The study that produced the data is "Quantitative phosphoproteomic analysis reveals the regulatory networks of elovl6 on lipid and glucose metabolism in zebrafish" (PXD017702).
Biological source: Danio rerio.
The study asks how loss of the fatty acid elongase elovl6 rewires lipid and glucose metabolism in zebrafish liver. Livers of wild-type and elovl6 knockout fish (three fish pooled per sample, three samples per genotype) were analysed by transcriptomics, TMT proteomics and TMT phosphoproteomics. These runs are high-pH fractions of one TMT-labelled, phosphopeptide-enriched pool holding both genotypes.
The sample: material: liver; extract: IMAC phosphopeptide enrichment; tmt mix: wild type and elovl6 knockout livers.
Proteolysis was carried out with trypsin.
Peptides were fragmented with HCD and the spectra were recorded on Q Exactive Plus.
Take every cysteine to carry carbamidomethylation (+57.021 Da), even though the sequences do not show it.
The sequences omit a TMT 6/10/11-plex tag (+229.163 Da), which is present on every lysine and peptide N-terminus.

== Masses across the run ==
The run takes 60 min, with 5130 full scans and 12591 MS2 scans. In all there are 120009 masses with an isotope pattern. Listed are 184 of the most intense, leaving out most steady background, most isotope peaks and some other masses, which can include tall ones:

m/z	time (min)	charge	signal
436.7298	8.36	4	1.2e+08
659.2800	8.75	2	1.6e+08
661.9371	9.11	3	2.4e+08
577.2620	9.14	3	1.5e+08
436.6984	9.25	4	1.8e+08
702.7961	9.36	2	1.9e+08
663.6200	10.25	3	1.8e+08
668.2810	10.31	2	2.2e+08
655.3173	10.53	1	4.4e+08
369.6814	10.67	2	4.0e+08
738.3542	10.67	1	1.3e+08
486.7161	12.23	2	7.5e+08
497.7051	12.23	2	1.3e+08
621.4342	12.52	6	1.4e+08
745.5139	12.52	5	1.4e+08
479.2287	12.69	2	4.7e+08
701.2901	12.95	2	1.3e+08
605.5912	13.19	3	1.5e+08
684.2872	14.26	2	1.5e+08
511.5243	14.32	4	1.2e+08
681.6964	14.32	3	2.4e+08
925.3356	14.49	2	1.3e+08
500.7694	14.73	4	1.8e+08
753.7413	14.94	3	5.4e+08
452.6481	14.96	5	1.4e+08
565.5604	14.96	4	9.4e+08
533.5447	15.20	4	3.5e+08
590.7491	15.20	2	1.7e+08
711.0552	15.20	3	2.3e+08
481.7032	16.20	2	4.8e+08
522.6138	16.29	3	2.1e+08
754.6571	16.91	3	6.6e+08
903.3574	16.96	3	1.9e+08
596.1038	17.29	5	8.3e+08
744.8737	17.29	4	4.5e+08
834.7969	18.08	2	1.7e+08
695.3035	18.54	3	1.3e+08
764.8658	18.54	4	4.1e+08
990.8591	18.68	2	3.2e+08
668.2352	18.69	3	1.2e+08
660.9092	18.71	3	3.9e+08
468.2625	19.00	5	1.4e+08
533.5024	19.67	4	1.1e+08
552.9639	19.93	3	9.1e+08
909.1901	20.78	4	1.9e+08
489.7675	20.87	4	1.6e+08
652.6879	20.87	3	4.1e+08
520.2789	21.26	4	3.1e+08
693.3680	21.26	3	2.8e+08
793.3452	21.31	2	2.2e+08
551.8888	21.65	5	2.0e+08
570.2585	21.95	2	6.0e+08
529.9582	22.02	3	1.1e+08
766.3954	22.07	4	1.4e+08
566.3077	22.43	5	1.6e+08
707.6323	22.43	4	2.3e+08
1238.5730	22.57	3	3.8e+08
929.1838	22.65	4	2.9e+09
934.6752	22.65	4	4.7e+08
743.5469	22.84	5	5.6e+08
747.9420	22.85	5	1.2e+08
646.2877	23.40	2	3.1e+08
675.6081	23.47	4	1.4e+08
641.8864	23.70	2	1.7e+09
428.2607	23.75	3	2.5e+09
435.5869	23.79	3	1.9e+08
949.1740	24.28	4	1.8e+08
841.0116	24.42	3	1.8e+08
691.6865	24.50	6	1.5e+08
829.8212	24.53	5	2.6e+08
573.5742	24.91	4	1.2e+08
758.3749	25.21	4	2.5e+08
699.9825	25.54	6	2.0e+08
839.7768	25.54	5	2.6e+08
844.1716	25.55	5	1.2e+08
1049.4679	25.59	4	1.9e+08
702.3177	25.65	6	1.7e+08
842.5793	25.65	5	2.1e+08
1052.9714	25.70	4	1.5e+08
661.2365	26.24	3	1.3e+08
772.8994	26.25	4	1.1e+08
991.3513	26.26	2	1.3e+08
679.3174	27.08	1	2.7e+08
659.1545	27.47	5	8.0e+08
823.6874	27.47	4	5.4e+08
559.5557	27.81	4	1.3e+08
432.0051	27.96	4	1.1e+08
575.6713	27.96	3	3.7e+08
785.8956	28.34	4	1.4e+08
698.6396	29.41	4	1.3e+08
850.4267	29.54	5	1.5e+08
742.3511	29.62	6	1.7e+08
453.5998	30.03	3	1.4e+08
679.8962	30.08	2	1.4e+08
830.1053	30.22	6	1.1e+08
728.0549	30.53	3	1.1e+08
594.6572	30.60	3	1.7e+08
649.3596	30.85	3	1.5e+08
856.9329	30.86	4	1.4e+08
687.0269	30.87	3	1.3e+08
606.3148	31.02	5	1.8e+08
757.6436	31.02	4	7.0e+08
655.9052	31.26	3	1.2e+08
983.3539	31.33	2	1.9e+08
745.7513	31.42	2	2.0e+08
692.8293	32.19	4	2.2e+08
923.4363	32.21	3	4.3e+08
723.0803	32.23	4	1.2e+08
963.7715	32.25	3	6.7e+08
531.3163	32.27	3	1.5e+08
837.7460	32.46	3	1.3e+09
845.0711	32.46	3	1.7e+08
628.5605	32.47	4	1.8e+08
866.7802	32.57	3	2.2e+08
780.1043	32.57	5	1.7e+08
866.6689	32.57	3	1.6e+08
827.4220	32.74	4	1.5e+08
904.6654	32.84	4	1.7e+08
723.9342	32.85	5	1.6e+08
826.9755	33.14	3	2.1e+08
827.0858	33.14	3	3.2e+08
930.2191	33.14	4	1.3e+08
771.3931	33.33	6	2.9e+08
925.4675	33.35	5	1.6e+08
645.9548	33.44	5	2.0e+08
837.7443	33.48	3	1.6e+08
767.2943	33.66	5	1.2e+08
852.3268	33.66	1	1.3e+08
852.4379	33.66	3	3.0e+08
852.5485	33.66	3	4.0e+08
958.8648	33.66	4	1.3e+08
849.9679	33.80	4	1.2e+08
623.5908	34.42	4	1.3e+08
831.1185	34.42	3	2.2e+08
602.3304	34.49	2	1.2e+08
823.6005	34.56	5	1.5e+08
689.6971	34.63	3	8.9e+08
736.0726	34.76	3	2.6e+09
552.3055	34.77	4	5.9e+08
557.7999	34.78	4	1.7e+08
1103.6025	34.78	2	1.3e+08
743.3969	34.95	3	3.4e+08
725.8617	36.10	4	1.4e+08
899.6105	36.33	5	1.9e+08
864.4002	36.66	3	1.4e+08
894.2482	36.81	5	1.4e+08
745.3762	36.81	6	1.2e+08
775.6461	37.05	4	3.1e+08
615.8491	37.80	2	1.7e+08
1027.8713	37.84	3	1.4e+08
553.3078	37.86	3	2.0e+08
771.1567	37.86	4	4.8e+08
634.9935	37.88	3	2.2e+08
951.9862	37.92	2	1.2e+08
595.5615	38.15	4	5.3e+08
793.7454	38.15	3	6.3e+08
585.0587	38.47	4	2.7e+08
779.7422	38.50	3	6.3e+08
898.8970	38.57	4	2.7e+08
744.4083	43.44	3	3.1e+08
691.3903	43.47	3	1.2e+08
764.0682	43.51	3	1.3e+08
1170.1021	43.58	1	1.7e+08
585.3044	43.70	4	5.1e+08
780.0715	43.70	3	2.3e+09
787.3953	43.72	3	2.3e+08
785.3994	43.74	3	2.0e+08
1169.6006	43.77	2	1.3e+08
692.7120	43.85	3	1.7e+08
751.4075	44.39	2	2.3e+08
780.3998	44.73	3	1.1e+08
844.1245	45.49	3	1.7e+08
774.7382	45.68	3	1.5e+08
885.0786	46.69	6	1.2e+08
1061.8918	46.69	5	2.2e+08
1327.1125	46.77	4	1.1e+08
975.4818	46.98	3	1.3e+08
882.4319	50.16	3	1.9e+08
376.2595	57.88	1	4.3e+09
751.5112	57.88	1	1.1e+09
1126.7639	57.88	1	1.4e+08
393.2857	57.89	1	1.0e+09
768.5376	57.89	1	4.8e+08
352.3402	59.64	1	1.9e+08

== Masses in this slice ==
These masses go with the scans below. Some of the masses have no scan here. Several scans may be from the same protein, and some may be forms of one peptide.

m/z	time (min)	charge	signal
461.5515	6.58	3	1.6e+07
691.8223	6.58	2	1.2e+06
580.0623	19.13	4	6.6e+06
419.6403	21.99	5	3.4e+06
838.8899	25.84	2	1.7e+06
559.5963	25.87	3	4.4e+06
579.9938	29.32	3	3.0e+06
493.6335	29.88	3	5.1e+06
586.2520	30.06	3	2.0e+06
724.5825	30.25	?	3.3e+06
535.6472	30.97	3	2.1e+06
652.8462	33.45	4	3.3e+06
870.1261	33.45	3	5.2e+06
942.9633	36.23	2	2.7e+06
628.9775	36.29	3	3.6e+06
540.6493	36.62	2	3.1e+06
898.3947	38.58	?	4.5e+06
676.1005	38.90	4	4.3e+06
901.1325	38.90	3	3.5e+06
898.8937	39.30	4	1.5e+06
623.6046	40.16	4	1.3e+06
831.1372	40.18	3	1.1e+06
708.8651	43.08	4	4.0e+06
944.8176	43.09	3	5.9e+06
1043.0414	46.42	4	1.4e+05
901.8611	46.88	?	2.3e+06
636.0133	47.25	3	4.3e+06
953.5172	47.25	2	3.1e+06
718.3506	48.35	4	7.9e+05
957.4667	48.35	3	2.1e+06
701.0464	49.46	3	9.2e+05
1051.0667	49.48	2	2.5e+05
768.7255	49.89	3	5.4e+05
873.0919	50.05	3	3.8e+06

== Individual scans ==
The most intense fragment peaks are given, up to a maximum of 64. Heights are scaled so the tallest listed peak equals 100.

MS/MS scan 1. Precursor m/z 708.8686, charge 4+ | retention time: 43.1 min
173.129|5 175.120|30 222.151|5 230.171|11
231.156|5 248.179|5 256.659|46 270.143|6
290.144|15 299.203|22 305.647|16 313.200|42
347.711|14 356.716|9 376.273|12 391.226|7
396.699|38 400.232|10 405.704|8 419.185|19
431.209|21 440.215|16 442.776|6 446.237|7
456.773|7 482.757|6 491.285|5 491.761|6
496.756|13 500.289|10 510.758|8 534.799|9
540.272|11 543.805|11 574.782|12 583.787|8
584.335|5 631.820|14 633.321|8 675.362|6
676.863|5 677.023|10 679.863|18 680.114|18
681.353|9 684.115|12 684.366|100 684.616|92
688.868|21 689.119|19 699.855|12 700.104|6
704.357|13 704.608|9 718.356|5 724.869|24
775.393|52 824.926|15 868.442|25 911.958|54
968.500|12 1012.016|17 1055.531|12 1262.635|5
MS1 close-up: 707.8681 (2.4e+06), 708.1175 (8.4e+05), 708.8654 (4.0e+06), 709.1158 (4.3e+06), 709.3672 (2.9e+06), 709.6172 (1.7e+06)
Peak labels:
175.12 y1
222.15 b2(2+)
230.17 tag ion
256.66 b3-98(2+)
290.14 y2
305.65 b3(2+)
313.20 b4-98(2+)
356.72 b5-98(2+)
396.70 b5-18(2+)
400.23 b6-98(2+)
405.70 b5(2+)
419.19 y3
440.22 b6-18(2+)
446.24 y5(2+)
456.77 b7-98(2+)
496.76 b7-18(2+)
500.29 b8-98(2+)
510.76 y6(2+)
540.27 b8-18(2+)
543.81 b9-98(2+)
583.79 b9-18(2+)
631.82 y8(2+)
633.32 b10-18(2+)
681.35 y9(2+)
684.37 precursor-98(4+)
684.62 precursor-98(4+)+i
704.36 precursor-18(4+)
704.61 precursor-17(4+)
724.87 y10(2+)
775.39 y11(2+)
824.93 y12(2+)
868.44 y13(2+)
911.96 y14(2+)
968.50 y15(2+)
1012.02 y16(2+)
1055.53 y17(2+)
1262.64 y8
Top candidate: RGS(ph)ISSISSVTSVLEEKDEDR, 99%
Source protein: Rabenosyn-5 (rbsn, A0AC58GCF7)

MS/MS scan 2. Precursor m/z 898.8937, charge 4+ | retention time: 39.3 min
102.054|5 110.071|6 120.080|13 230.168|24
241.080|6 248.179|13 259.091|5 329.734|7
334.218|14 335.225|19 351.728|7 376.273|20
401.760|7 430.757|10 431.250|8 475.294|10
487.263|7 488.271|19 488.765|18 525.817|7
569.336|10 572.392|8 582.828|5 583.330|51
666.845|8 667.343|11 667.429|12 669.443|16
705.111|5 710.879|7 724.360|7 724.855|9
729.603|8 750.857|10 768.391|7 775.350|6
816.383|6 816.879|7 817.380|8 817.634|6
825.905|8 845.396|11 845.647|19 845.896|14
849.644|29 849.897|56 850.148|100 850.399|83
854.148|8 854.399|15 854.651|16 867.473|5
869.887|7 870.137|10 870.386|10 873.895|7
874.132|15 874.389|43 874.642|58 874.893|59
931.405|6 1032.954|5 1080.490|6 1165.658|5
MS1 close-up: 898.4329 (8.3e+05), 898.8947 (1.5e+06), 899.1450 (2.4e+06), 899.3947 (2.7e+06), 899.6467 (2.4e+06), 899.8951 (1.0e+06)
Peak labels:
102.05 immonium E
120.08 immonium F
230.17 tag ion
376.27 y1
401.76 b3(2+)
430.76 y5(2+)
475.29 b4(2+)
488.27 y6(2+)
525.82 b5(2+)
583.33 b6(2+)
666.85 y9(2+)
667.34 y9(2+)+i
710.88 b8-98(2+)
724.36 y10(2+)
724.86 y10(2+)+i
750.86 b8-18(2+)
768.39 b9-98(2+)
816.38 y12-98(2+)
816.88 y12-98(2+)+i
817.38 b9(2+)
825.91 b10-98(2+)
873.90 y13-98(2+)
874.39 precursor-98(4+)
874.64 precursor-98(4+)+i
874.89 b10(2+)
931.41 y14-98(2+)
1165.66 b6
Top candidate: KNTFTDWS(ph)DDDS(ph)DDELDDRDVNK, 99%
Source protein: La ribonucleoprotein 1B (larp1b, F1Q931)

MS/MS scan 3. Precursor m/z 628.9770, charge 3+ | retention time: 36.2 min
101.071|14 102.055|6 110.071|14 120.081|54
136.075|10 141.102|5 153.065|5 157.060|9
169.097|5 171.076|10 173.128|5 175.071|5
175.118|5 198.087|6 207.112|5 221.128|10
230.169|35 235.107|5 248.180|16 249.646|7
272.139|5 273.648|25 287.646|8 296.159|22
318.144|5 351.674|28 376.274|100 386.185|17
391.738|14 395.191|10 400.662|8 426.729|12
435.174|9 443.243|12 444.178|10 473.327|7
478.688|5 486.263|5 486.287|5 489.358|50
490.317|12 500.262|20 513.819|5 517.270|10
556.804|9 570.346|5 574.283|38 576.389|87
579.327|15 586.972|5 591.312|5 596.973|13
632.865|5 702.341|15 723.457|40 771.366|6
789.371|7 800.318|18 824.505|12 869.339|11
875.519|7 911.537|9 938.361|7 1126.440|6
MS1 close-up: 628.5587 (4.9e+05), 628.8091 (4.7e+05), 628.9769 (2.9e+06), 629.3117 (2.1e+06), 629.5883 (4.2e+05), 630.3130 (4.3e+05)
Peak labels:
101.07 immonium Q
120.08 immonium F
157.06 SS-18 internal
175.07 SS internal
207.11 FS-28 internal
230.17 tag ion
235.11 FS internal
376.27 y1
443.24 b3-98
489.36 y2
574.28 b4-98
576.39 y3
702.34 b5-98
723.46 y4
789.37 b6-98
800.32 b5
824.51 y5
869.34 b6-18
911.54 y6
Top candidate: SGS(ph)MQSSSTFSLK, 75% / S(ph)GSMQSSSTFSLK, 25%
These differ only in where the modification sits.
Source protein: Transmembrane protein 131 isoform X1 (tmem131, A0A8M2BDB2)

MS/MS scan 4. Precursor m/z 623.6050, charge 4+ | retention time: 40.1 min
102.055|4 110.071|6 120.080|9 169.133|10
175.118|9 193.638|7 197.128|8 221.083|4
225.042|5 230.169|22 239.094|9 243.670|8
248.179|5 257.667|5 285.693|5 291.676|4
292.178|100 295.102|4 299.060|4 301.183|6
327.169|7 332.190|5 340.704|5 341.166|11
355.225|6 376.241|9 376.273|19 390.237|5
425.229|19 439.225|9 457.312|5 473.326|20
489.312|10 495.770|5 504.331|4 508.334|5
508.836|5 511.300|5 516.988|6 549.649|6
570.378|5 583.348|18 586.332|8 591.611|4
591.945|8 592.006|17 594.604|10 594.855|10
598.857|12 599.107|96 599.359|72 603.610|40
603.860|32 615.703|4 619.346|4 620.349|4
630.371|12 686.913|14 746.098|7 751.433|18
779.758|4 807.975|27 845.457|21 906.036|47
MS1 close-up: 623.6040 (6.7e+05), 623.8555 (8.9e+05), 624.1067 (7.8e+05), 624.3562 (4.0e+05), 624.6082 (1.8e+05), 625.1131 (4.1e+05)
Peak labels:
102.06 immonium E
120.08 immonium F
169.13 PV-28 internal
175.12 y1
193.64 b1(2+)
197.13 PV internal
230.17 tag ion
257.67 b2(2+)
292.18 b3-98(2+)
340.70 b4-98(2+)
341.17 b3(2+)
390.24 b5-98(2+)
439.23 b5(2+)
495.77 b6(2+)
511.30 b7-98(2+)
549.65 b10(3+)
583.35 b3-98
599.11 precursor-98(4+)
599.36 precursor-98(4+)+i
619.35 precursor-17(4+)
620.35 y5
630.37 y9(2+)
686.91 y10(2+)
751.43 y11(2+)
807.98 y12(2+)
845.46 y7
906.04 y14(2+)
Top candidate: RQS(ph)PVLELGKPQAFLNR, 99%
Source protein: Nuclear receptor-interacting protein 1 (nrip1b, A0A8M2BGF6)

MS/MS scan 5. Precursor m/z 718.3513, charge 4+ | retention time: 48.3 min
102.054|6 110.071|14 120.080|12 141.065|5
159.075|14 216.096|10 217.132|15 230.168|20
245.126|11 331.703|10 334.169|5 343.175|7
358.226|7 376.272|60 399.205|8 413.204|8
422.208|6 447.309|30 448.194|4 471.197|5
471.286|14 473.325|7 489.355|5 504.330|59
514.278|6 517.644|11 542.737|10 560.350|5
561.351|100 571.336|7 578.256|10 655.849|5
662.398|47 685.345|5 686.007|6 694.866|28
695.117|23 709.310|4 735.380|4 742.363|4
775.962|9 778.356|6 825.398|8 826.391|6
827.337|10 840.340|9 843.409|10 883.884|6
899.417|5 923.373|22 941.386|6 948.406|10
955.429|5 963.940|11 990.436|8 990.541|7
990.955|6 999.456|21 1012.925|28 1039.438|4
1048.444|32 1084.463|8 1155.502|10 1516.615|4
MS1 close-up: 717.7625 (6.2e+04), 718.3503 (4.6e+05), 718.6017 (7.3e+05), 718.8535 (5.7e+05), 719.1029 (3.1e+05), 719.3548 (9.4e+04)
Peak labels:
102.05 immonium E
110.07 immonium H
120.08 immonium F
141.07 GT-18 internal
159.08 GT internal
216.10 GGT internal
217.13 PF-28 internal
230.17 tag ion
245.13 PF internal
331.70 y5(2+)
358.23 b1
376.27 y1
447.31 y2
504.33 y3
514.28 b3-98
561.35 y4
662.40 y5
685.35 b6-98
742.36 b7-98
778.36 b14-98(2+)
827.34 b14(2+)
840.34 b7
843.41 b8-98
883.88 b15(2+)
899.42 b16-98(2+)
923.37 b8-18
941.39 b8
948.41 b16(2+)
963.94 b17-98(2+)
999.46 b18-98(2+)
1012.93 b17(2+)
1039.44 b18-18(2+)
1048.44 b18(2+)
1155.50 b20(2+)
1516.62 b13
Top candidate: QS(ph)SGGGGTPFMAEHLEEALTGGAK, 60% / QSS(ph)GGGGTPFMAEHLEEALTGGAK, 40%
These differ only in where the modification sits.
Source protein: Eukaryotic translation initiation factor 4E transporter isoform X1 (eif4enif1, A0AC58JRD3)

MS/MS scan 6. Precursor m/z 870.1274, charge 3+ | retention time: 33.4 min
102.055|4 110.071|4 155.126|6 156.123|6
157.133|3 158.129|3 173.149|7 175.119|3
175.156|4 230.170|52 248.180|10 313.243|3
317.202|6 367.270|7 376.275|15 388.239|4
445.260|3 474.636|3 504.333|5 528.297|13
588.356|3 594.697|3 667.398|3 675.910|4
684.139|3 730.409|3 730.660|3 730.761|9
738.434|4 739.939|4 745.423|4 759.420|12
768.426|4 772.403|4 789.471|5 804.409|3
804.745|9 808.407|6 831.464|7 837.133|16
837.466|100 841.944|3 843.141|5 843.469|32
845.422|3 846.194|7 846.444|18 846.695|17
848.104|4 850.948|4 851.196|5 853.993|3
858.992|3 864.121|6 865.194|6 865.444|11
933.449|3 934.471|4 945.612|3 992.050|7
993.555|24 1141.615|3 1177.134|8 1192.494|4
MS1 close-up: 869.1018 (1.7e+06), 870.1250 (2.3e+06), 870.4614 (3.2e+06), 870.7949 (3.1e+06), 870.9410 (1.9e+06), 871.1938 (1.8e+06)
Peak labels:
102.06 immonium E
230.17 tag ion
317.20 b1
376.28 y1
388.24 b2
445.26 b3
504.33 y2
528.30 b4-98
667.40 y3
675.91 y8(2+)
738.43 y4
739.94 y9(2+)
759.42 b10-98(2+)
789.47 y10(2+)
804.41 b6-98
808.41 b10(2+)
837.47 precursor-98(3+)
853.99 y11(2+)
864.12 precursor-18(3+)
933.45 b7-98
992.05 y13(2+)
993.56 y7
Top candidate: SAGT(ph)FEEVQKPSAAYQK, 99%
Source protein: Src substrate cortactin (cttn, A0AB13ABE6)

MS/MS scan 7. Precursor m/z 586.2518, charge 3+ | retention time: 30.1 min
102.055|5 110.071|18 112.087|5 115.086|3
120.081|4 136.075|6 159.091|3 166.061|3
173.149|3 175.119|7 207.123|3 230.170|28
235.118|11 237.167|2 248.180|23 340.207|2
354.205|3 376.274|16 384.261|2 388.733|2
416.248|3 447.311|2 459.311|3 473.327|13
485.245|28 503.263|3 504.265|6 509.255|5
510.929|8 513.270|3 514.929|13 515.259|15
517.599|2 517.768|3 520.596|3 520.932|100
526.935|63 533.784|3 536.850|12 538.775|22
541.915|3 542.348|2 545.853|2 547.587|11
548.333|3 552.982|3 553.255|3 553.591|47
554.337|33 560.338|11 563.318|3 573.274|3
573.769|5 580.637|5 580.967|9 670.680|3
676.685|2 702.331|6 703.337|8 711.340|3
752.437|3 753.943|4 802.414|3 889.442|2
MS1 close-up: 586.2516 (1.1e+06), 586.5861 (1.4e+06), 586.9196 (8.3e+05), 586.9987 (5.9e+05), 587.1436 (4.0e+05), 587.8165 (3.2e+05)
Peak labels:
112.09 immonium R-17
120.08 immonium F
159.09 immonium W
175.12 y1
230.17 tag ion
416.25 b1
485.25 y5-98
504.27 b6(2+)
538.78 b7-98(2+)
553.59 precursor-98(3+)
563.32 b2
Top candidate: WFSSNRS(ph)PS(ph)GSR, 45% / WFSSNRS(ph)PSGS(ph)R, 35% / something unlisted, 20%
These differ only in where the modification sits.
Source protein: Eukaryotic translation initiation factor 4E transporter isoform X1 (eif4enif1, A0AC58JRD3), if the peptide is right

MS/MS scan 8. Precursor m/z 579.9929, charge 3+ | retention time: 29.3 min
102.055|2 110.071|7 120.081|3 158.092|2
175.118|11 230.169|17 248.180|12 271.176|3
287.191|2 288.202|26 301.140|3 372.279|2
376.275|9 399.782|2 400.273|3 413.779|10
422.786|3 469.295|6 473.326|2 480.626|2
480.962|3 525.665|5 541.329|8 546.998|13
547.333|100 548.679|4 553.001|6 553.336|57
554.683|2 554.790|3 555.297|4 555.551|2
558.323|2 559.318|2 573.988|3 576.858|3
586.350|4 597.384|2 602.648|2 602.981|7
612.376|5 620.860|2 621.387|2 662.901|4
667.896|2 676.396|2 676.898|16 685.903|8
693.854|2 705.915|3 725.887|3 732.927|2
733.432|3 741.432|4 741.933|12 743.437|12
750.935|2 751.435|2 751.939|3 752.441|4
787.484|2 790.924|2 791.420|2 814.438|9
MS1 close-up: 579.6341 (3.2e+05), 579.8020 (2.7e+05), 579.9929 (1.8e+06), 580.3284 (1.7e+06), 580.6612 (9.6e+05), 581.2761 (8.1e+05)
Peak labels:
102.06 immonium E
158.09 y1-17
175.12 y1
230.17 tag ion
271.18 y2-17
287.19 b1
288.20 y2
372.28 a2
400.27 b2
413.78 b4-98(2+)
469.30 b3-98
547.33 precursor-98(3+)
559.32 y5
573.99 precursor-18(3+)
576.86 b8-98(2+)
586.35 y9(2+)
612.38 b9-98(2+)
620.86 y10-98(2+)
676.90 b10-98(2+)
725.89 b10(2+)
814.44 y8
Top candidate: GLS(ph)KPGTAAELR, 99%
Source protein: Dedicator of cytokinesis protein 9 isoform X1 (zmp:0000001200, A0AC58GFE9)

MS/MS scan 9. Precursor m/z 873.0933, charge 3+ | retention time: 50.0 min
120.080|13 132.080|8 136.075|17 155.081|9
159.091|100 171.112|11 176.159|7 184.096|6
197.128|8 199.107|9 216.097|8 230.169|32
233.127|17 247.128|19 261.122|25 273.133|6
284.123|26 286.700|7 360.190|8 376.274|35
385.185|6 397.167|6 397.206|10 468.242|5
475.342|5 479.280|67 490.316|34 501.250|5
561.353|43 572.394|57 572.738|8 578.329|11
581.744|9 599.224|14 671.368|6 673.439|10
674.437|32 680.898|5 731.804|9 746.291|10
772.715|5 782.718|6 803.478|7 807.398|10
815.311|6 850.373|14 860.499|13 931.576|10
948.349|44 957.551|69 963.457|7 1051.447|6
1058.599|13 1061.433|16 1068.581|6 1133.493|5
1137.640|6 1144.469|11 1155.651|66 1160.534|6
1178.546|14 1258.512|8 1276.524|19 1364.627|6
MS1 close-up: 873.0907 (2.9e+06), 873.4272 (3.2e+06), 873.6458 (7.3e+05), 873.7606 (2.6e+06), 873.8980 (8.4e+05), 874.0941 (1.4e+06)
Peak labels:
120.08 immonium F
155.08 PG internal
159.09 immonium W
171.11 PT-28 internal
199.11 PT internal
216.10 TN internal
230.17 tag ion
284.12 PGE internal
376.27 y1
385.19 WPT internal
397.17 b1
397.21 PGEL internal
468.24 PGELA internal
479.28 y7(2+)
490.32 y2
501.25 b3-98
561.35 y3
578.33 y9(2+)
599.22 b3
671.37 y10(2+)
674.44 y4
746.29 b4
803.48 y5
815.31 b5-18
850.37 b6-98
860.50 y6
948.35 b6
957.55 y7
963.46 b7-98
1058.60 y8
1061.43 b7
1137.64 y9-18
1144.47 b8-18
1155.65 y9
1178.55 b9-98
1258.51 b9-18
1276.52 b9
1364.63 b10-98
Top candidate: S(ph)SDFSDITNWPTPGELANK, 70% / SS(ph)DFSDITNWPTPGELANK, 25%
These differ only in where the modification sits.
Source protein: La ribonucleoprotein 1B (larp1b, F1Q931)

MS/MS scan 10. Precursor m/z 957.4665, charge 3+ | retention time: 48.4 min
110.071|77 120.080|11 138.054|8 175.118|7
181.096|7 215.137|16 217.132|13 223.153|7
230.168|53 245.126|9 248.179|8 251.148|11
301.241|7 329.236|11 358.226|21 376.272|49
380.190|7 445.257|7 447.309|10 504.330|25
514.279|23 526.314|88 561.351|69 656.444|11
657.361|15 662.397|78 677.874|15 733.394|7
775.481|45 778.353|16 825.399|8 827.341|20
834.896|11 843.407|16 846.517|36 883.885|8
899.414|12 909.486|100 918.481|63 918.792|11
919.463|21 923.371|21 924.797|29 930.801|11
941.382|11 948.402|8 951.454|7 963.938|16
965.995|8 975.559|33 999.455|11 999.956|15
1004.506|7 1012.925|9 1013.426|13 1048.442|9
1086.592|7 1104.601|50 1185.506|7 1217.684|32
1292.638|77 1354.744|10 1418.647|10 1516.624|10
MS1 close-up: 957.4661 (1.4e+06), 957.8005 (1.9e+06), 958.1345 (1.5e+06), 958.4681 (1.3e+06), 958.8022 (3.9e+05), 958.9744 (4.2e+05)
Peak labels:
110.07 immonium H
120.08 immonium F
215.14 LT internal
217.13 PF-28 internal
223.15 HL-28 internal
230.17 tag ion
245.13 PF internal
251.15 HL internal
358.23 b1
376.27 y1
380.19 EHL internal
445.26 b2
447.31 y2
504.33 y3
514.28 b3-98
561.35 y4
662.40 y5
677.87 y11(2+)
733.39 y12-18(2+)
775.48 y6
778.35 b14-98(2+)
827.34 b14(2+)
834.90 b15-98(2+)
843.41 b8-98
846.52 y7
883.89 b15(2+)
899.41 b16-98(2+)
923.37 b8-18
924.80 precursor-98(3+)
941.38 b8
948.40 b16(2+)
951.45 precursor-18(3+)
963.94 b17-98(2+)
975.56 y8
999.46 b18-98(2+)
999.96 b18-98(2+)+i
1012.93 b17(2+)
1013.43 b17(2+)+i
1048.44 b18(2+)
1086.59 y9-18
1104.60 y9
1185.51 b10
1217.68 y10
1354.74 y11
1418.65 b13-98
1516.62 b13
Top candidate: QSS(ph)GGGGTPFMAEHLEEALTGGAK, 90% / QS(ph)SGGGGTPFMAEHLEEALTGGAK, 5%
These differ only in where the modification sits.
Source protein: Eukaryotic translation initiation factor 4E transporter isoform X1 (eif4enif1, A0AC58JRD3)

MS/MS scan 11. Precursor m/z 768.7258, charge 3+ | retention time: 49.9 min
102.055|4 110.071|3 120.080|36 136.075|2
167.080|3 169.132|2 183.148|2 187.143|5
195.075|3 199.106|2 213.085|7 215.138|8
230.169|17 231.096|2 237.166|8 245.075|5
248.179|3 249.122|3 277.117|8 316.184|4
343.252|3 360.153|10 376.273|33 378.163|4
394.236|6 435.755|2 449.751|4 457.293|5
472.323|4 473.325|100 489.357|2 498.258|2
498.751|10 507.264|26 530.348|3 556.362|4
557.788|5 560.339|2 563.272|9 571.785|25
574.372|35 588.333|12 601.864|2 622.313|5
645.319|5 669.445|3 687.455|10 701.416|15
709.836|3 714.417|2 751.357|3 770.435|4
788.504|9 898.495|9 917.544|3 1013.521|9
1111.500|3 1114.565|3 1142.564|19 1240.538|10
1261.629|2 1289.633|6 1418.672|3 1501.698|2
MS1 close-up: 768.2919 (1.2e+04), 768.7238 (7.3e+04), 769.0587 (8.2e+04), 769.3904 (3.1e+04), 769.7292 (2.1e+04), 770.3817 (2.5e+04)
Peak labels:
102.06 immonium E
120.08 immonium F
187.14 TL-28 internal
199.11 TP internal
213.09 ET-18 internal
215.14 TL internal
230.17 tag ion
231.10 ET internal
237.17 y2(2+)
245.08 DE internal
249.12 EF-28 internal
277.12 EF internal
316.18 TLT internal
343.25 b1
360.15 FET-18 internal
376.27 y1
378.16 FET internal
457.29 b2
473.33 y2
556.36 y3-18
560.34 a3
574.37 y3
588.33 b3
669.45 y4-18
687.46 y4
701.42 b4
770.44 b5-98
788.50 y5
898.50 b6-98
917.54 y6
1013.52 b7-98
1111.50 b7
1142.56 b8-98
1240.54 b8
1289.63 b9-98
1418.67 b10-98
Top candidate: LNMIS(ph)QDEFETLTPK, 99%
Source protein: La ribonucleoprotein 1B (larp1b, F1Q931)

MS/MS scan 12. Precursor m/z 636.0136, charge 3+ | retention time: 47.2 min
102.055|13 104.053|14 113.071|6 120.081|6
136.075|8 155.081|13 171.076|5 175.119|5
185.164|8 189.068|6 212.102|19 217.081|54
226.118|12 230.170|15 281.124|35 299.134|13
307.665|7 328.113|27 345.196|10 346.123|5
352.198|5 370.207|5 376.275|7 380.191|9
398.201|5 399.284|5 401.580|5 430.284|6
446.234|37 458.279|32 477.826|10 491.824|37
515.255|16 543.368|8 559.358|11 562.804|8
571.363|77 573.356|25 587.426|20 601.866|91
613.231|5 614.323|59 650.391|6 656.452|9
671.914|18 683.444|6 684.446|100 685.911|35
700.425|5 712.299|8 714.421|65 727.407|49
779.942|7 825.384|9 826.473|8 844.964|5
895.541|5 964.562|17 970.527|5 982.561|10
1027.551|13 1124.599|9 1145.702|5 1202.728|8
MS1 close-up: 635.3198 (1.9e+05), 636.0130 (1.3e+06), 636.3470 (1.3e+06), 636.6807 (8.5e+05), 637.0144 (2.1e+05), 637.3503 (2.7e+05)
Peak labels:
155.08 PG internal
175.12 y1
212.10 PGG internal
230.17 tag ion
299.13 PGGS internal
307.67 y6-98(2+)
345.20 b1
398.20 PGGSV internal
430.28 a2
446.23 y4
458.28 b2
515.26 y5-98
543.37 a3
562.80 y12-98(2+)
571.36 b3
613.23 y5
614.32 y6-98
656.45 a4
684.45 b4
712.30 y6
727.41 y7-98
825.38 y7
826.47 y8-98
895.54 b7
964.56 b8-18
970.53 y10-98
1027.55 y11-98
1124.60 y12-98
Top candidate: DLILPGGSVIVS(ph)PSSR, 98%
Source protein: WD repeat and coiled-coil-containing protein (wdcp, Q5RFV8)

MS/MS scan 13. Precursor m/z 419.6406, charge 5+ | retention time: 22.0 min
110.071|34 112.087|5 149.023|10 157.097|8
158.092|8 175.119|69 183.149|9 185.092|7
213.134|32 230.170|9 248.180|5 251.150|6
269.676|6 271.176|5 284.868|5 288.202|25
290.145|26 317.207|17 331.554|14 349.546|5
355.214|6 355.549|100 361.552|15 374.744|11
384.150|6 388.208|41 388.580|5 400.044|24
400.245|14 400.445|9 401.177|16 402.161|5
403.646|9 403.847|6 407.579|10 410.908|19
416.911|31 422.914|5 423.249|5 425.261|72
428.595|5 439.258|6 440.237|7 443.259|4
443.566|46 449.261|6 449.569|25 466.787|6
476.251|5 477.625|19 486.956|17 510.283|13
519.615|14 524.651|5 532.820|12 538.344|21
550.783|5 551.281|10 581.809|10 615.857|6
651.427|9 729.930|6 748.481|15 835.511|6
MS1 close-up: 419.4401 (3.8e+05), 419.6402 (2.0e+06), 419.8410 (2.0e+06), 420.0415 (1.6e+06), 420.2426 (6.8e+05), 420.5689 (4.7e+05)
Peak labels:
110.07 immonium H
112.09 immonium R-17
157.10 PS-28 internal
158.09 y1-17
175.12 y1
185.09 PS internal
213.13 y3(2+)
230.17 tag ion
251.15 IH internal
269.68 y4(2+)
271.18 y2-17
288.20 y2
374.74 y6(2+)
388.21 b5(3+)
400.04 precursor-98(5+)
400.25 precursor-98(5+)+i
400.45 precursor-98(5+)+2i
425.26 y3
449.57 b7(3+)
466.79 y8(2+)
519.62 b9(3+)
532.82 b5-98(2+)
538.34 y4
581.81 b5(2+)
651.43 y5
729.93 b9-98(2+)
748.48 y6
835.51 y7
Top candidate: HRKS(ph)DPSPLIHLR, 99%
Source protein: WD repeat and coiled-coil-containing protein (wdcp, Q5RFV8)

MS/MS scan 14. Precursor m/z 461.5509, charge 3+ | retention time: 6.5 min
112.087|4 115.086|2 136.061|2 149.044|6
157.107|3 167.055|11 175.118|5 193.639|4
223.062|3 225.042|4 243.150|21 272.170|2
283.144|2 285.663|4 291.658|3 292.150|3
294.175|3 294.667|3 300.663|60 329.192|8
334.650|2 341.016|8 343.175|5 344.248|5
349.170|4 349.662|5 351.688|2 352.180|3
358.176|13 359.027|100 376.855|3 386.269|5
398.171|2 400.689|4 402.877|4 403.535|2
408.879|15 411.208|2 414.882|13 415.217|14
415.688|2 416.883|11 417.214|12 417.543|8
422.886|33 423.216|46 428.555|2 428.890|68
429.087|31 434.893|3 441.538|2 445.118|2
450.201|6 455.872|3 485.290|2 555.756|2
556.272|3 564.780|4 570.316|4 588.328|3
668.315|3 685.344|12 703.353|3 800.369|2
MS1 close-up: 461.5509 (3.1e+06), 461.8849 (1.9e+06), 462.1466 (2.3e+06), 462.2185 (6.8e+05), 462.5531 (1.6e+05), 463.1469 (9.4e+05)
Peak labels:
112.09 immonium R-17
157.11 y1-18
175.12 y1
193.64 b1(2+)
243.15 y4(2+)
272.17 y2
285.66 b3-98(2+)
291.66 y5-18(2+)
292.15 y5-17(2+)
300.66 y5(2+)
329.19 y3
334.65 b3(2+)
343.18 b4-98(2+)
349.17 y6-18(2+)
349.66 y6-17(2+)
358.18 y6(2+)
386.27 b1
400.69 b5-98(2+)
415.69 y7(2+)
428.89 precursor-98(3+)
450.20 y8-98(2+)
455.87 precursor-17(3+)
485.29 y4
570.32 b3-98
685.34 b4-98
800.37 b5-98
Top candidate: RS(ph)DDDRGPR, 99%
Source protein: Eukaryotic translation initiation factor 3 subunit A (eif3a, Q6PCR7)

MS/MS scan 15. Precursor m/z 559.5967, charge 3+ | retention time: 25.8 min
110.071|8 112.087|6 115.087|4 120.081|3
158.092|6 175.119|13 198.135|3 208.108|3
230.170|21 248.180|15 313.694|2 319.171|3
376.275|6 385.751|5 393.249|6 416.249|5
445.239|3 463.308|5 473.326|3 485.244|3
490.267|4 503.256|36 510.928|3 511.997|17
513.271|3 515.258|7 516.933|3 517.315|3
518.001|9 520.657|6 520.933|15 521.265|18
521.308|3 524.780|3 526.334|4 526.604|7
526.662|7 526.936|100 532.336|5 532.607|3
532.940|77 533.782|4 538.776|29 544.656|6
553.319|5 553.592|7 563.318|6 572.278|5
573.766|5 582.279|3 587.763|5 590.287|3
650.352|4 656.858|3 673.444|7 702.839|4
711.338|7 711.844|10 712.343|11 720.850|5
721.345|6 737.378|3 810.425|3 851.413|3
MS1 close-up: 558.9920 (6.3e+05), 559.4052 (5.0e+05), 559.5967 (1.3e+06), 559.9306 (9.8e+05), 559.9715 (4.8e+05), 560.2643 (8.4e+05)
Peak labels:
112.09 immonium R-17
120.08 immonium F
158.09 y1-17
175.12 y1
230.17 tag ion
319.17 y3
416.25 b1
485.24 y5-18
503.26 y5
526.94 precursor-98(3+)
538.78 b7-98(2+)
553.59 precursor-18(3+)
563.32 b2
572.28 y6-98
582.28 y11-98(2+)
587.76 b7(2+)
650.35 b3
702.84 b11-98(2+)
737.38 b4
851.41 b5
Top candidate: WFSSNRS(ph)PSGSR, 98%
Source protein: Eukaryotic translation initiation factor 4E transporter isoform X1 (eif4enif1, A0AC58JRD3)

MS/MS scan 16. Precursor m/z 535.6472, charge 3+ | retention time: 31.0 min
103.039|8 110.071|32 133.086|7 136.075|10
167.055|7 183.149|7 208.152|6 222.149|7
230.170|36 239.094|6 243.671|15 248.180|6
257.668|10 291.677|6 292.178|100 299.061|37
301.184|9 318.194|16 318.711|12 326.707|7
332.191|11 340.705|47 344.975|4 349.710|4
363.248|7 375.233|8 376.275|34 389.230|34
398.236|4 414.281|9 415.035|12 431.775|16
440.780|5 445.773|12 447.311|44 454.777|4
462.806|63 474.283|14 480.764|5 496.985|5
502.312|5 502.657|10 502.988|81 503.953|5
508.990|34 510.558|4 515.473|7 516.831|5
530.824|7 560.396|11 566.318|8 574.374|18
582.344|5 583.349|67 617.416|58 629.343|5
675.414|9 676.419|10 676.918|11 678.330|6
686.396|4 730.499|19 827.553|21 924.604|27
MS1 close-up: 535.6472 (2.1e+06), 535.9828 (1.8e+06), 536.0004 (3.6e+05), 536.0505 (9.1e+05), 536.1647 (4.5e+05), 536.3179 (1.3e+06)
Peak labels:
222.15 b2(2+)
230.17 tag ion
257.67 b3(2+)
292.18 b4-98(2+)
340.71 b5-98(2+)
376.28 y1
389.23 b6-98(2+)
414.28 y6(2+)
445.77 b7-98(2+)
447.31 y2
462.81 y7(2+)
474.28 b8-98(2+)
502.99 precursor-98(3+)
530.82 b9-98(2+)
560.40 y3
583.35 b4-98
617.42 y4
730.50 y5
827.55 y6
924.60 y7
Top candidate: RGAS(ph)PPLGLAK, 99%
Source protein: Eukaryotic translation initiation factor 4E transporter isoform X1 (eif4enif1, A0AC58JRD3)

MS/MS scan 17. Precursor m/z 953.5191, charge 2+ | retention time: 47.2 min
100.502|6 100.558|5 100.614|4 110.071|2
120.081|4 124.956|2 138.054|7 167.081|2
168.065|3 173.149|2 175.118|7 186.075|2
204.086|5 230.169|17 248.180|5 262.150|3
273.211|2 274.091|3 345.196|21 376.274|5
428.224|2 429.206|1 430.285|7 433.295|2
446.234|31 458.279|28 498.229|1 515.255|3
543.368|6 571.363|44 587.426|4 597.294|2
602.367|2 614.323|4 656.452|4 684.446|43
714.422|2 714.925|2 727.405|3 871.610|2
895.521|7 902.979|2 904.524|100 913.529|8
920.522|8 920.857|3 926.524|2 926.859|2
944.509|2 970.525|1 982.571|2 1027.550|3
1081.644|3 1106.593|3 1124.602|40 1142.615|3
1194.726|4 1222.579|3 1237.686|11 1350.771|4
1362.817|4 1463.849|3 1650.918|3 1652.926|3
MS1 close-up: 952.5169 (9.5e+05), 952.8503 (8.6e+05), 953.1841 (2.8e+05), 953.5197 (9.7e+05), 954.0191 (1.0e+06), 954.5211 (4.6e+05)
Same neutral mass as scan 12, in a different charge state and at about the same time. Recurring here: that scan's b1, b2, b3, b4, y1 and y4.
Peak labels:
175.12 y1
230.17 tag ion
262.15 y2
345.20 b1
428.22 y4-18
429.21 y4-17
430.29 a2
446.23 y4
458.28 b2
515.26 y5-98
543.37 a3
571.36 b3
614.32 y6-98
656.45 a4
684.45 b4
727.41 y7-98
904.52 precursor-98(2+)
944.51 precursor-18(2+)
970.53 y10-98
982.57 b8
1027.55 y11-98
1081.64 b9
1124.60 y12-98
1194.73 b10
1222.58 y12
1237.69 y13-98
1350.77 y14-98
1362.82 b12-98
1463.85 y15-98
Top candidate: DLILPGGSVIVS(ph)PSSR, 99%
Source protein: WD repeat and coiled-coil-containing protein (wdcp, Q5RFV8)

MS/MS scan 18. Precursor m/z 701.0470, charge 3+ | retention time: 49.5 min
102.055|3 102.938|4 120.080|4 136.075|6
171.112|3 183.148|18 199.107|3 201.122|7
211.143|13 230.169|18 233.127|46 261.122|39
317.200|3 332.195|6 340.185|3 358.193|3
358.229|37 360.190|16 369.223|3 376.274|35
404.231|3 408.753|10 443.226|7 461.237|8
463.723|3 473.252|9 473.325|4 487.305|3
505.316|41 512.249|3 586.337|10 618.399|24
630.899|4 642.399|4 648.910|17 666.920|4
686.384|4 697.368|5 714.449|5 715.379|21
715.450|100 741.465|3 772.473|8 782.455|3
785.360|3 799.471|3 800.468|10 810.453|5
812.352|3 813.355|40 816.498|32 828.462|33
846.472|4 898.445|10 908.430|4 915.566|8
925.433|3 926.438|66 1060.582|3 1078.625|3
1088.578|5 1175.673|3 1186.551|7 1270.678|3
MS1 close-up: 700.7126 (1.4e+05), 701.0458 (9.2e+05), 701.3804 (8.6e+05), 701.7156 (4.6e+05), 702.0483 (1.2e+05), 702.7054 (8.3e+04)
Peak labels:
102.06 immonium E
136.08 immonium Y
171.11 TP-28 internal
183.15 LP-28 internal
199.11 TP internal
201.12 VT internal
211.14 LP internal
230.17 tag ion
233.13 PY-28 internal
261.12 PY internal
317.20 b1
340.19 ELP internal
358.23 y4(2+)
360.19 PYV internal
376.27 y1
404.23 b2
408.75 y5(2+)
461.24 PYVT internal
473.25 b3-98
487.31 y2-18
505.32 y2
586.34 b4-98
618.40 y3
715.38 b5-98
715.45 y4
785.36 a5
799.47 y5-17
813.36 b5
816.50 y5
828.46 b6-98
898.45 a6
908.43 b6-18
915.57 y6
926.44 b6
1078.63 y7
1088.58 b8-98
1175.67 y8
1186.55 b8
Top candidate: SSS(ph)LELPYVTPLEK, 95%
Source protein: Transmembrane protein 131 isoform X1 (tmem131, A0A8M2BDB2)

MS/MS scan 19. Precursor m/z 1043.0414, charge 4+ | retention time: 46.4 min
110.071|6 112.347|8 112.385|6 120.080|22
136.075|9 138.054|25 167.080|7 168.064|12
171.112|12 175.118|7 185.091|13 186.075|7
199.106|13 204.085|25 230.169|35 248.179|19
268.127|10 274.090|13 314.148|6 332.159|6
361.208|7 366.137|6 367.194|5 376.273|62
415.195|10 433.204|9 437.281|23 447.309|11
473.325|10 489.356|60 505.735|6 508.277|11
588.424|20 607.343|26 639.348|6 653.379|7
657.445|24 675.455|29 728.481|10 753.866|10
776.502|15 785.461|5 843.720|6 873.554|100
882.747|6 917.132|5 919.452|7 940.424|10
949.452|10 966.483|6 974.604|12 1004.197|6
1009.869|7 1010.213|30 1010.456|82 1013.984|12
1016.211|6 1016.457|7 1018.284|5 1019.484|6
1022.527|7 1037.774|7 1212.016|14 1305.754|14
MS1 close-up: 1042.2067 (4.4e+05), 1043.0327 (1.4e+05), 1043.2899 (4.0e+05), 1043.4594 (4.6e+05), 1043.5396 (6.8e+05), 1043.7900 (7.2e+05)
Peak labels:
110.07 immonium H
120.08 immonium F
167.08 SP-18 internal
171.11 TP-28 internal
185.09 SP internal
199.11 TP internal
230.17 tag ion
314.15 PSF-18 internal
332.16 PSF internal
376.27 y1
433.20 PSFT internal
437.28 y6(2+)
489.36 y2
505.74 b6(2+)
588.42 y3
653.38 y10(2+)
657.45 y4-18
675.46 y4
776.50 y5
873.55 y6
919.45 b14-98(2+)
974.60 y7
1010.46 b6
1305.75 y10
Top candidate: M(ox)NRS(ph)PVPHLPGRTS(ph)PGSTVTSVLSPSFTPTSVIK, 50% / M(ox)NRS(ph)PVPHLPGRTSPGSTVTSVLS(ph)PSFTPTSVIK, 10% / M(ox)NRS(ph)PVPHLPGRT(ph)SPGSTVTSVLSPSFTPTSVIK, 5% / M(ox)NRSPVPHLPGRTS(ph)PGSTVTSVLS(ph)PSFTPTSVIK, 5% / something unlisted, 30%
These differ only in where the modification sits.
Source protein: Eukaryotic translation initiation factor 4E transporter isoform X1 (eif4enif1, A0AC58JRD3), if the peptide is right

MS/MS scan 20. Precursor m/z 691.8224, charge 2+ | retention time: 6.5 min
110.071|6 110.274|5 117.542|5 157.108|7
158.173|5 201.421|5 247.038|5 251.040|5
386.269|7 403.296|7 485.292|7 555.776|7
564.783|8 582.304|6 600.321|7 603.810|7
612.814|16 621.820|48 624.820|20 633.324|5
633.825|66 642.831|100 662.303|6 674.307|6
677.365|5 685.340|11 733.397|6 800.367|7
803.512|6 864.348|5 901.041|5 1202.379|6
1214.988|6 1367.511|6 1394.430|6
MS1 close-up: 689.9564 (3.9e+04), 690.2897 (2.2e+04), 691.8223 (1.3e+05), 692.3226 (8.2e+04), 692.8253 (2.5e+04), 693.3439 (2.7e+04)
Peak labels:
157.11 y1-18
386.27 b1
485.29 y4
555.78 b8-98(2+)
582.30 y5-18
600.32 y5
642.83 precursor-98(2+)
685.34 b4-98
800.37 b5-98
Top candidate: RS(ph)DDDRGPR, 99%
Source protein: Eukaryotic translation initiation factor 3 subunit A (eif3a, Q6PCR7)

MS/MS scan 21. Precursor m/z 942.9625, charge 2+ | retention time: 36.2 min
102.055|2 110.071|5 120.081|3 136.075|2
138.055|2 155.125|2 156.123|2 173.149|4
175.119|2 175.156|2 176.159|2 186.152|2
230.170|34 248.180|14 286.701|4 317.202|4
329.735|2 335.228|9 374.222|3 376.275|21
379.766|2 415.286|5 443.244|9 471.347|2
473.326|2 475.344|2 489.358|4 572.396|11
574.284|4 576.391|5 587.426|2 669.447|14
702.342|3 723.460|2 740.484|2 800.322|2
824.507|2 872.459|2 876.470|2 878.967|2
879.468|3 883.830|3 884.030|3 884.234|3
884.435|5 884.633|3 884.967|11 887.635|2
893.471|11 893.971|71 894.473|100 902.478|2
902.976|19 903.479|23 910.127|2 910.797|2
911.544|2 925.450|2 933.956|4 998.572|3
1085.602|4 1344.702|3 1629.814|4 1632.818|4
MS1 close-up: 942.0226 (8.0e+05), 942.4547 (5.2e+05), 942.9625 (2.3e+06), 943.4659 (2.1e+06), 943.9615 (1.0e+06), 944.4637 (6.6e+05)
Peak labels:
120.08 immonium F
230.17 tag ion
317.20 b1
374.22 b2
376.28 y1
443.24 b3-98
471.35 y2-18
489.36 y2
574.28 b4-98
576.39 y3
702.34 b5-98
723.46 y4
800.32 b5
824.51 y5
893.97 precursor-98(2+)
894.47 precursor-98(2+)+i
911.54 y6
933.96 precursor-18(2+)
998.57 y7
1085.60 y8
1344.70 y10
Top candidate: SGS(ph)MQSSSTFSLK, 99%
Source protein: Transmembrane protein 131 isoform X1 (tmem131, A0A8M2BDB2)

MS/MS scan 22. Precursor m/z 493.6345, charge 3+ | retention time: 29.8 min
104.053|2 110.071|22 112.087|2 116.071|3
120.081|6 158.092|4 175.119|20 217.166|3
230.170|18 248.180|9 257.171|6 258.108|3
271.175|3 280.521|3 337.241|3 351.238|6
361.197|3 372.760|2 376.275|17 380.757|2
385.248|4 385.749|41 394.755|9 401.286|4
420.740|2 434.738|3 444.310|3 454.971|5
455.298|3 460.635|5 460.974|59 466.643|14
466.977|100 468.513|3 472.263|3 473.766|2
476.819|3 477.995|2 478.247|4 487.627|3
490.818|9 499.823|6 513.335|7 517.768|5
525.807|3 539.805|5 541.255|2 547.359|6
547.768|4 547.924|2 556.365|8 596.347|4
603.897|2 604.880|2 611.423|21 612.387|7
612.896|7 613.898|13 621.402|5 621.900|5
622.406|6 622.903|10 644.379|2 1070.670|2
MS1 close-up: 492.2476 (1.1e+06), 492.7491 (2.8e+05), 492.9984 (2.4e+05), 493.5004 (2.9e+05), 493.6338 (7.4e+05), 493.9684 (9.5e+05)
Peak labels:
112.09 immonium R-17
158.09 y1-17
175.12 y1
230.17 tag ion
271.18 y2-17
351.24 b2(2+)
385.75 b3-98(2+)
401.29 y3
434.74 b3(2+)
460.97 precursor-98(3+)
487.63 precursor-18(3+)
490.82 b5-98(2+)
539.81 b5(2+)
547.36 b6-98(2+)
596.35 b6(2+)
603.90 b7-98(2+)
611.42 y5
644.38 b7-17(2+)
Top candidate: NKS(ph)PILLR, 98%
Source protein: TATA box-binding protein-associated factor RNA polymerase I subunit C (taf1c, A0A8M1RRS6)

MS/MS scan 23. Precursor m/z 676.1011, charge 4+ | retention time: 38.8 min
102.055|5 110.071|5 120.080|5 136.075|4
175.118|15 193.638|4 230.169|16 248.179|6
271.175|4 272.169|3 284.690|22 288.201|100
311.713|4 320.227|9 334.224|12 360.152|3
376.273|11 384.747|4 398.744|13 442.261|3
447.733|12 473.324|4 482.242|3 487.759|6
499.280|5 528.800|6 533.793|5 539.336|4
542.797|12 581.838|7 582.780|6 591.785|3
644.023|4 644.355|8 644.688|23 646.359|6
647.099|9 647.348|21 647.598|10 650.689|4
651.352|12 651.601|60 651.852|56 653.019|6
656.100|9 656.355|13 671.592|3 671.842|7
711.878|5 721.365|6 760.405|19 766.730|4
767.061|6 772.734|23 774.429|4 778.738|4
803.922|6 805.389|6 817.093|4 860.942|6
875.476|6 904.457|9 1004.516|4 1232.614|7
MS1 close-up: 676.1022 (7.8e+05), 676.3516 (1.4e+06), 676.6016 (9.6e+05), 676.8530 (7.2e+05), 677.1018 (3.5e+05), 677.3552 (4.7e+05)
Peak labels:
102.06 immonium E
120.08 immonium F
175.12 y1
193.64 b1(2+)
230.17 tag ion
271.18 y2-17
284.69 b3-98(2+)
288.20 y2
334.22 b4-98(2+)
360.15 PFD internal
398.74 b5-98(2+)
442.26 b6-98(2+)
447.73 b5(2+)
482.24 b6-18(2+)
499.28 b7-98(2+)
542.80 b8-98(2+)
581.84 y8(2+)
582.78 b8-18(2+)
591.79 b8(2+)
646.36 y9(2+)
647.35 y5
651.60 precursor-98(4+)
651.85 precursor-98(4+)+i
671.59 precursor-18(4+)
671.84 precursor-17(4+)
711.88 y10(2+)
721.37 b11-98(2+)
760.41 y11(2+)
803.92 y12(2+)
805.39 b17(3+)
860.94 y13(2+)
904.46 y14(2+)
Top candidate: RLS(ph)VESNSPMETGKPFDLR, 99%
Source protein: Transmembrane protein 131 isoform X1 (tmem131, A0A8M2BDB2)

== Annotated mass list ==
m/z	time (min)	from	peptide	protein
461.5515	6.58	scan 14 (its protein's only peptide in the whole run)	RS(ph)DDDRGPR	eif3a (rests on one peptide)
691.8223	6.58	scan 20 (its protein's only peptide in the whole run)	RS(ph)DDDRGPR	eif3a (rests on one peptide)
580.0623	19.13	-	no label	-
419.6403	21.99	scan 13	HRKS(ph)DPSPLIHLR	wdcp
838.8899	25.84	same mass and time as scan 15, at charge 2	WFSSNRS(ph)PSGSR	eif4enif1
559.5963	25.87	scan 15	WFSSNRS(ph)PSGSR	eif4enif1
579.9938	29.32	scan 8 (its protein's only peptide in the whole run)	GLS(ph)KPGTAAELR	Dedicator of cytokinesis protein 9 isoform X1 (A0AC58GFE9) (rests on one peptide)
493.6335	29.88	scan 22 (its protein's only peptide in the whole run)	NKS(ph)PILLR	taf1c (rests on one peptide)
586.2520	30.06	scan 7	WFSSNRS(ph)PS(ph)GSR (only a guess)	eif4enif1, if the peptide is right
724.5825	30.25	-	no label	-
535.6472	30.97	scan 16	RGAS(ph)PPLGLAK	eif4enif1
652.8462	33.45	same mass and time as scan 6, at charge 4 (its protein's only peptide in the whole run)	SAGT(ph)FEEVQKPSAAYQK	cttn (rests on one peptide)
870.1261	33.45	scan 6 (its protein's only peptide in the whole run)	SAGT(ph)FEEVQKPSAAYQK	cttn (rests on one peptide)
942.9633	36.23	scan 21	SGS(ph)MQSSSTFSLK	tmem131
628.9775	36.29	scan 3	SGS(ph)MQSSSTFSLK (site uncertain)	tmem131
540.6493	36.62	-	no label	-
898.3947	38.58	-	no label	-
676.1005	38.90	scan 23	RLS(ph)VESNSPMETGKPFDLR	tmem131
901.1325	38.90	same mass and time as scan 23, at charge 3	RLS(ph)VESNSPMETGKPFDLR	tmem131
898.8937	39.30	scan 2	KNTFTDWS(ph)DDDS(ph)DDELDDRDVNK	larp1b
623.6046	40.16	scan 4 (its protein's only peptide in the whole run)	RQS(ph)PVLELGKPQAFLNR	nrip1b (rests on one peptide)
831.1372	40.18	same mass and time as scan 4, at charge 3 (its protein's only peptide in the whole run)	RQS(ph)PVLELGKPQAFLNR	nrip1b (rests on one peptide)
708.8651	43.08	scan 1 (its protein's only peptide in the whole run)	RGS(ph)ISSISSVTSVLEEKDEDR	rbsn (rests on one peptide)
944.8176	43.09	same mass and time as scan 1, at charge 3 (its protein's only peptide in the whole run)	RGS(ph)ISSISSVTSVLEEKDEDR	rbsn (rests on one peptide)
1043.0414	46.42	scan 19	M(ox)NRS(ph)PVPHLPGRTS(ph)PGSTVTSVLSPSFTPTSVIK (uncertain)	eif4enif1, if the peptide is right
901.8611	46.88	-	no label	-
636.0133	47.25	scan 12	DLILPGGSVIVS(ph)PSSR	wdcp
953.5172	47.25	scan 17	DLILPGGSVIVS(ph)PSSR	wdcp
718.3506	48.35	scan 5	QS(ph)SGGGGTPFMAEHLEEALTGGAK (site uncertain)	eif4enif1
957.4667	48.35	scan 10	QSS(ph)GGGGTPFMAEHLEEALTGGAK (site uncertain)	eif4enif1
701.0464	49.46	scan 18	SSS(ph)LELPYVTPLEK	tmem131
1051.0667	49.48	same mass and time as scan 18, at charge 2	SSS(ph)LELPYVTPLEK	tmem131
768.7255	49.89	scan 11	LNMIS(ph)QDEFETLTPK	larp1b
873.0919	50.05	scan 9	S(ph)SDFSDITNWPTPGELANK (site uncertain)	larp1b

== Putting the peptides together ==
- Scans 2, 9 and 11: 3 peptides of La ribonucleoprotein 1B (larp1b, F1Q931). These scans cover residues 142-160, 555-577 and 647-661 of its 1076 residues.
- Scans 3, 18, 21 and 23: 3 peptides of Transmembrane protein 131 isoform X1 (tmem131, A0A8M2BDB2). These scans cover residues 1131-1149, 1212-1224 and 1420-1433 of its 1800 residues.
- Scans 5, 10, 15 and 16: 3 peptides of Eukaryotic translation initiation factor 4E transporter isoform X1 (eif4enif1, A0AC58JRD3). These scans cover residues 324-335, 443-466 and 905-915 of its 944 residues. Scans 7 and 19 may belong here too.
- Scans 12, 13 and 17: 2 peptides of WD repeat and coiled-coil-containing protein (wdcp, Q5RFV8). These scans cover residues 289-301 and 464-479 of its 714 residues.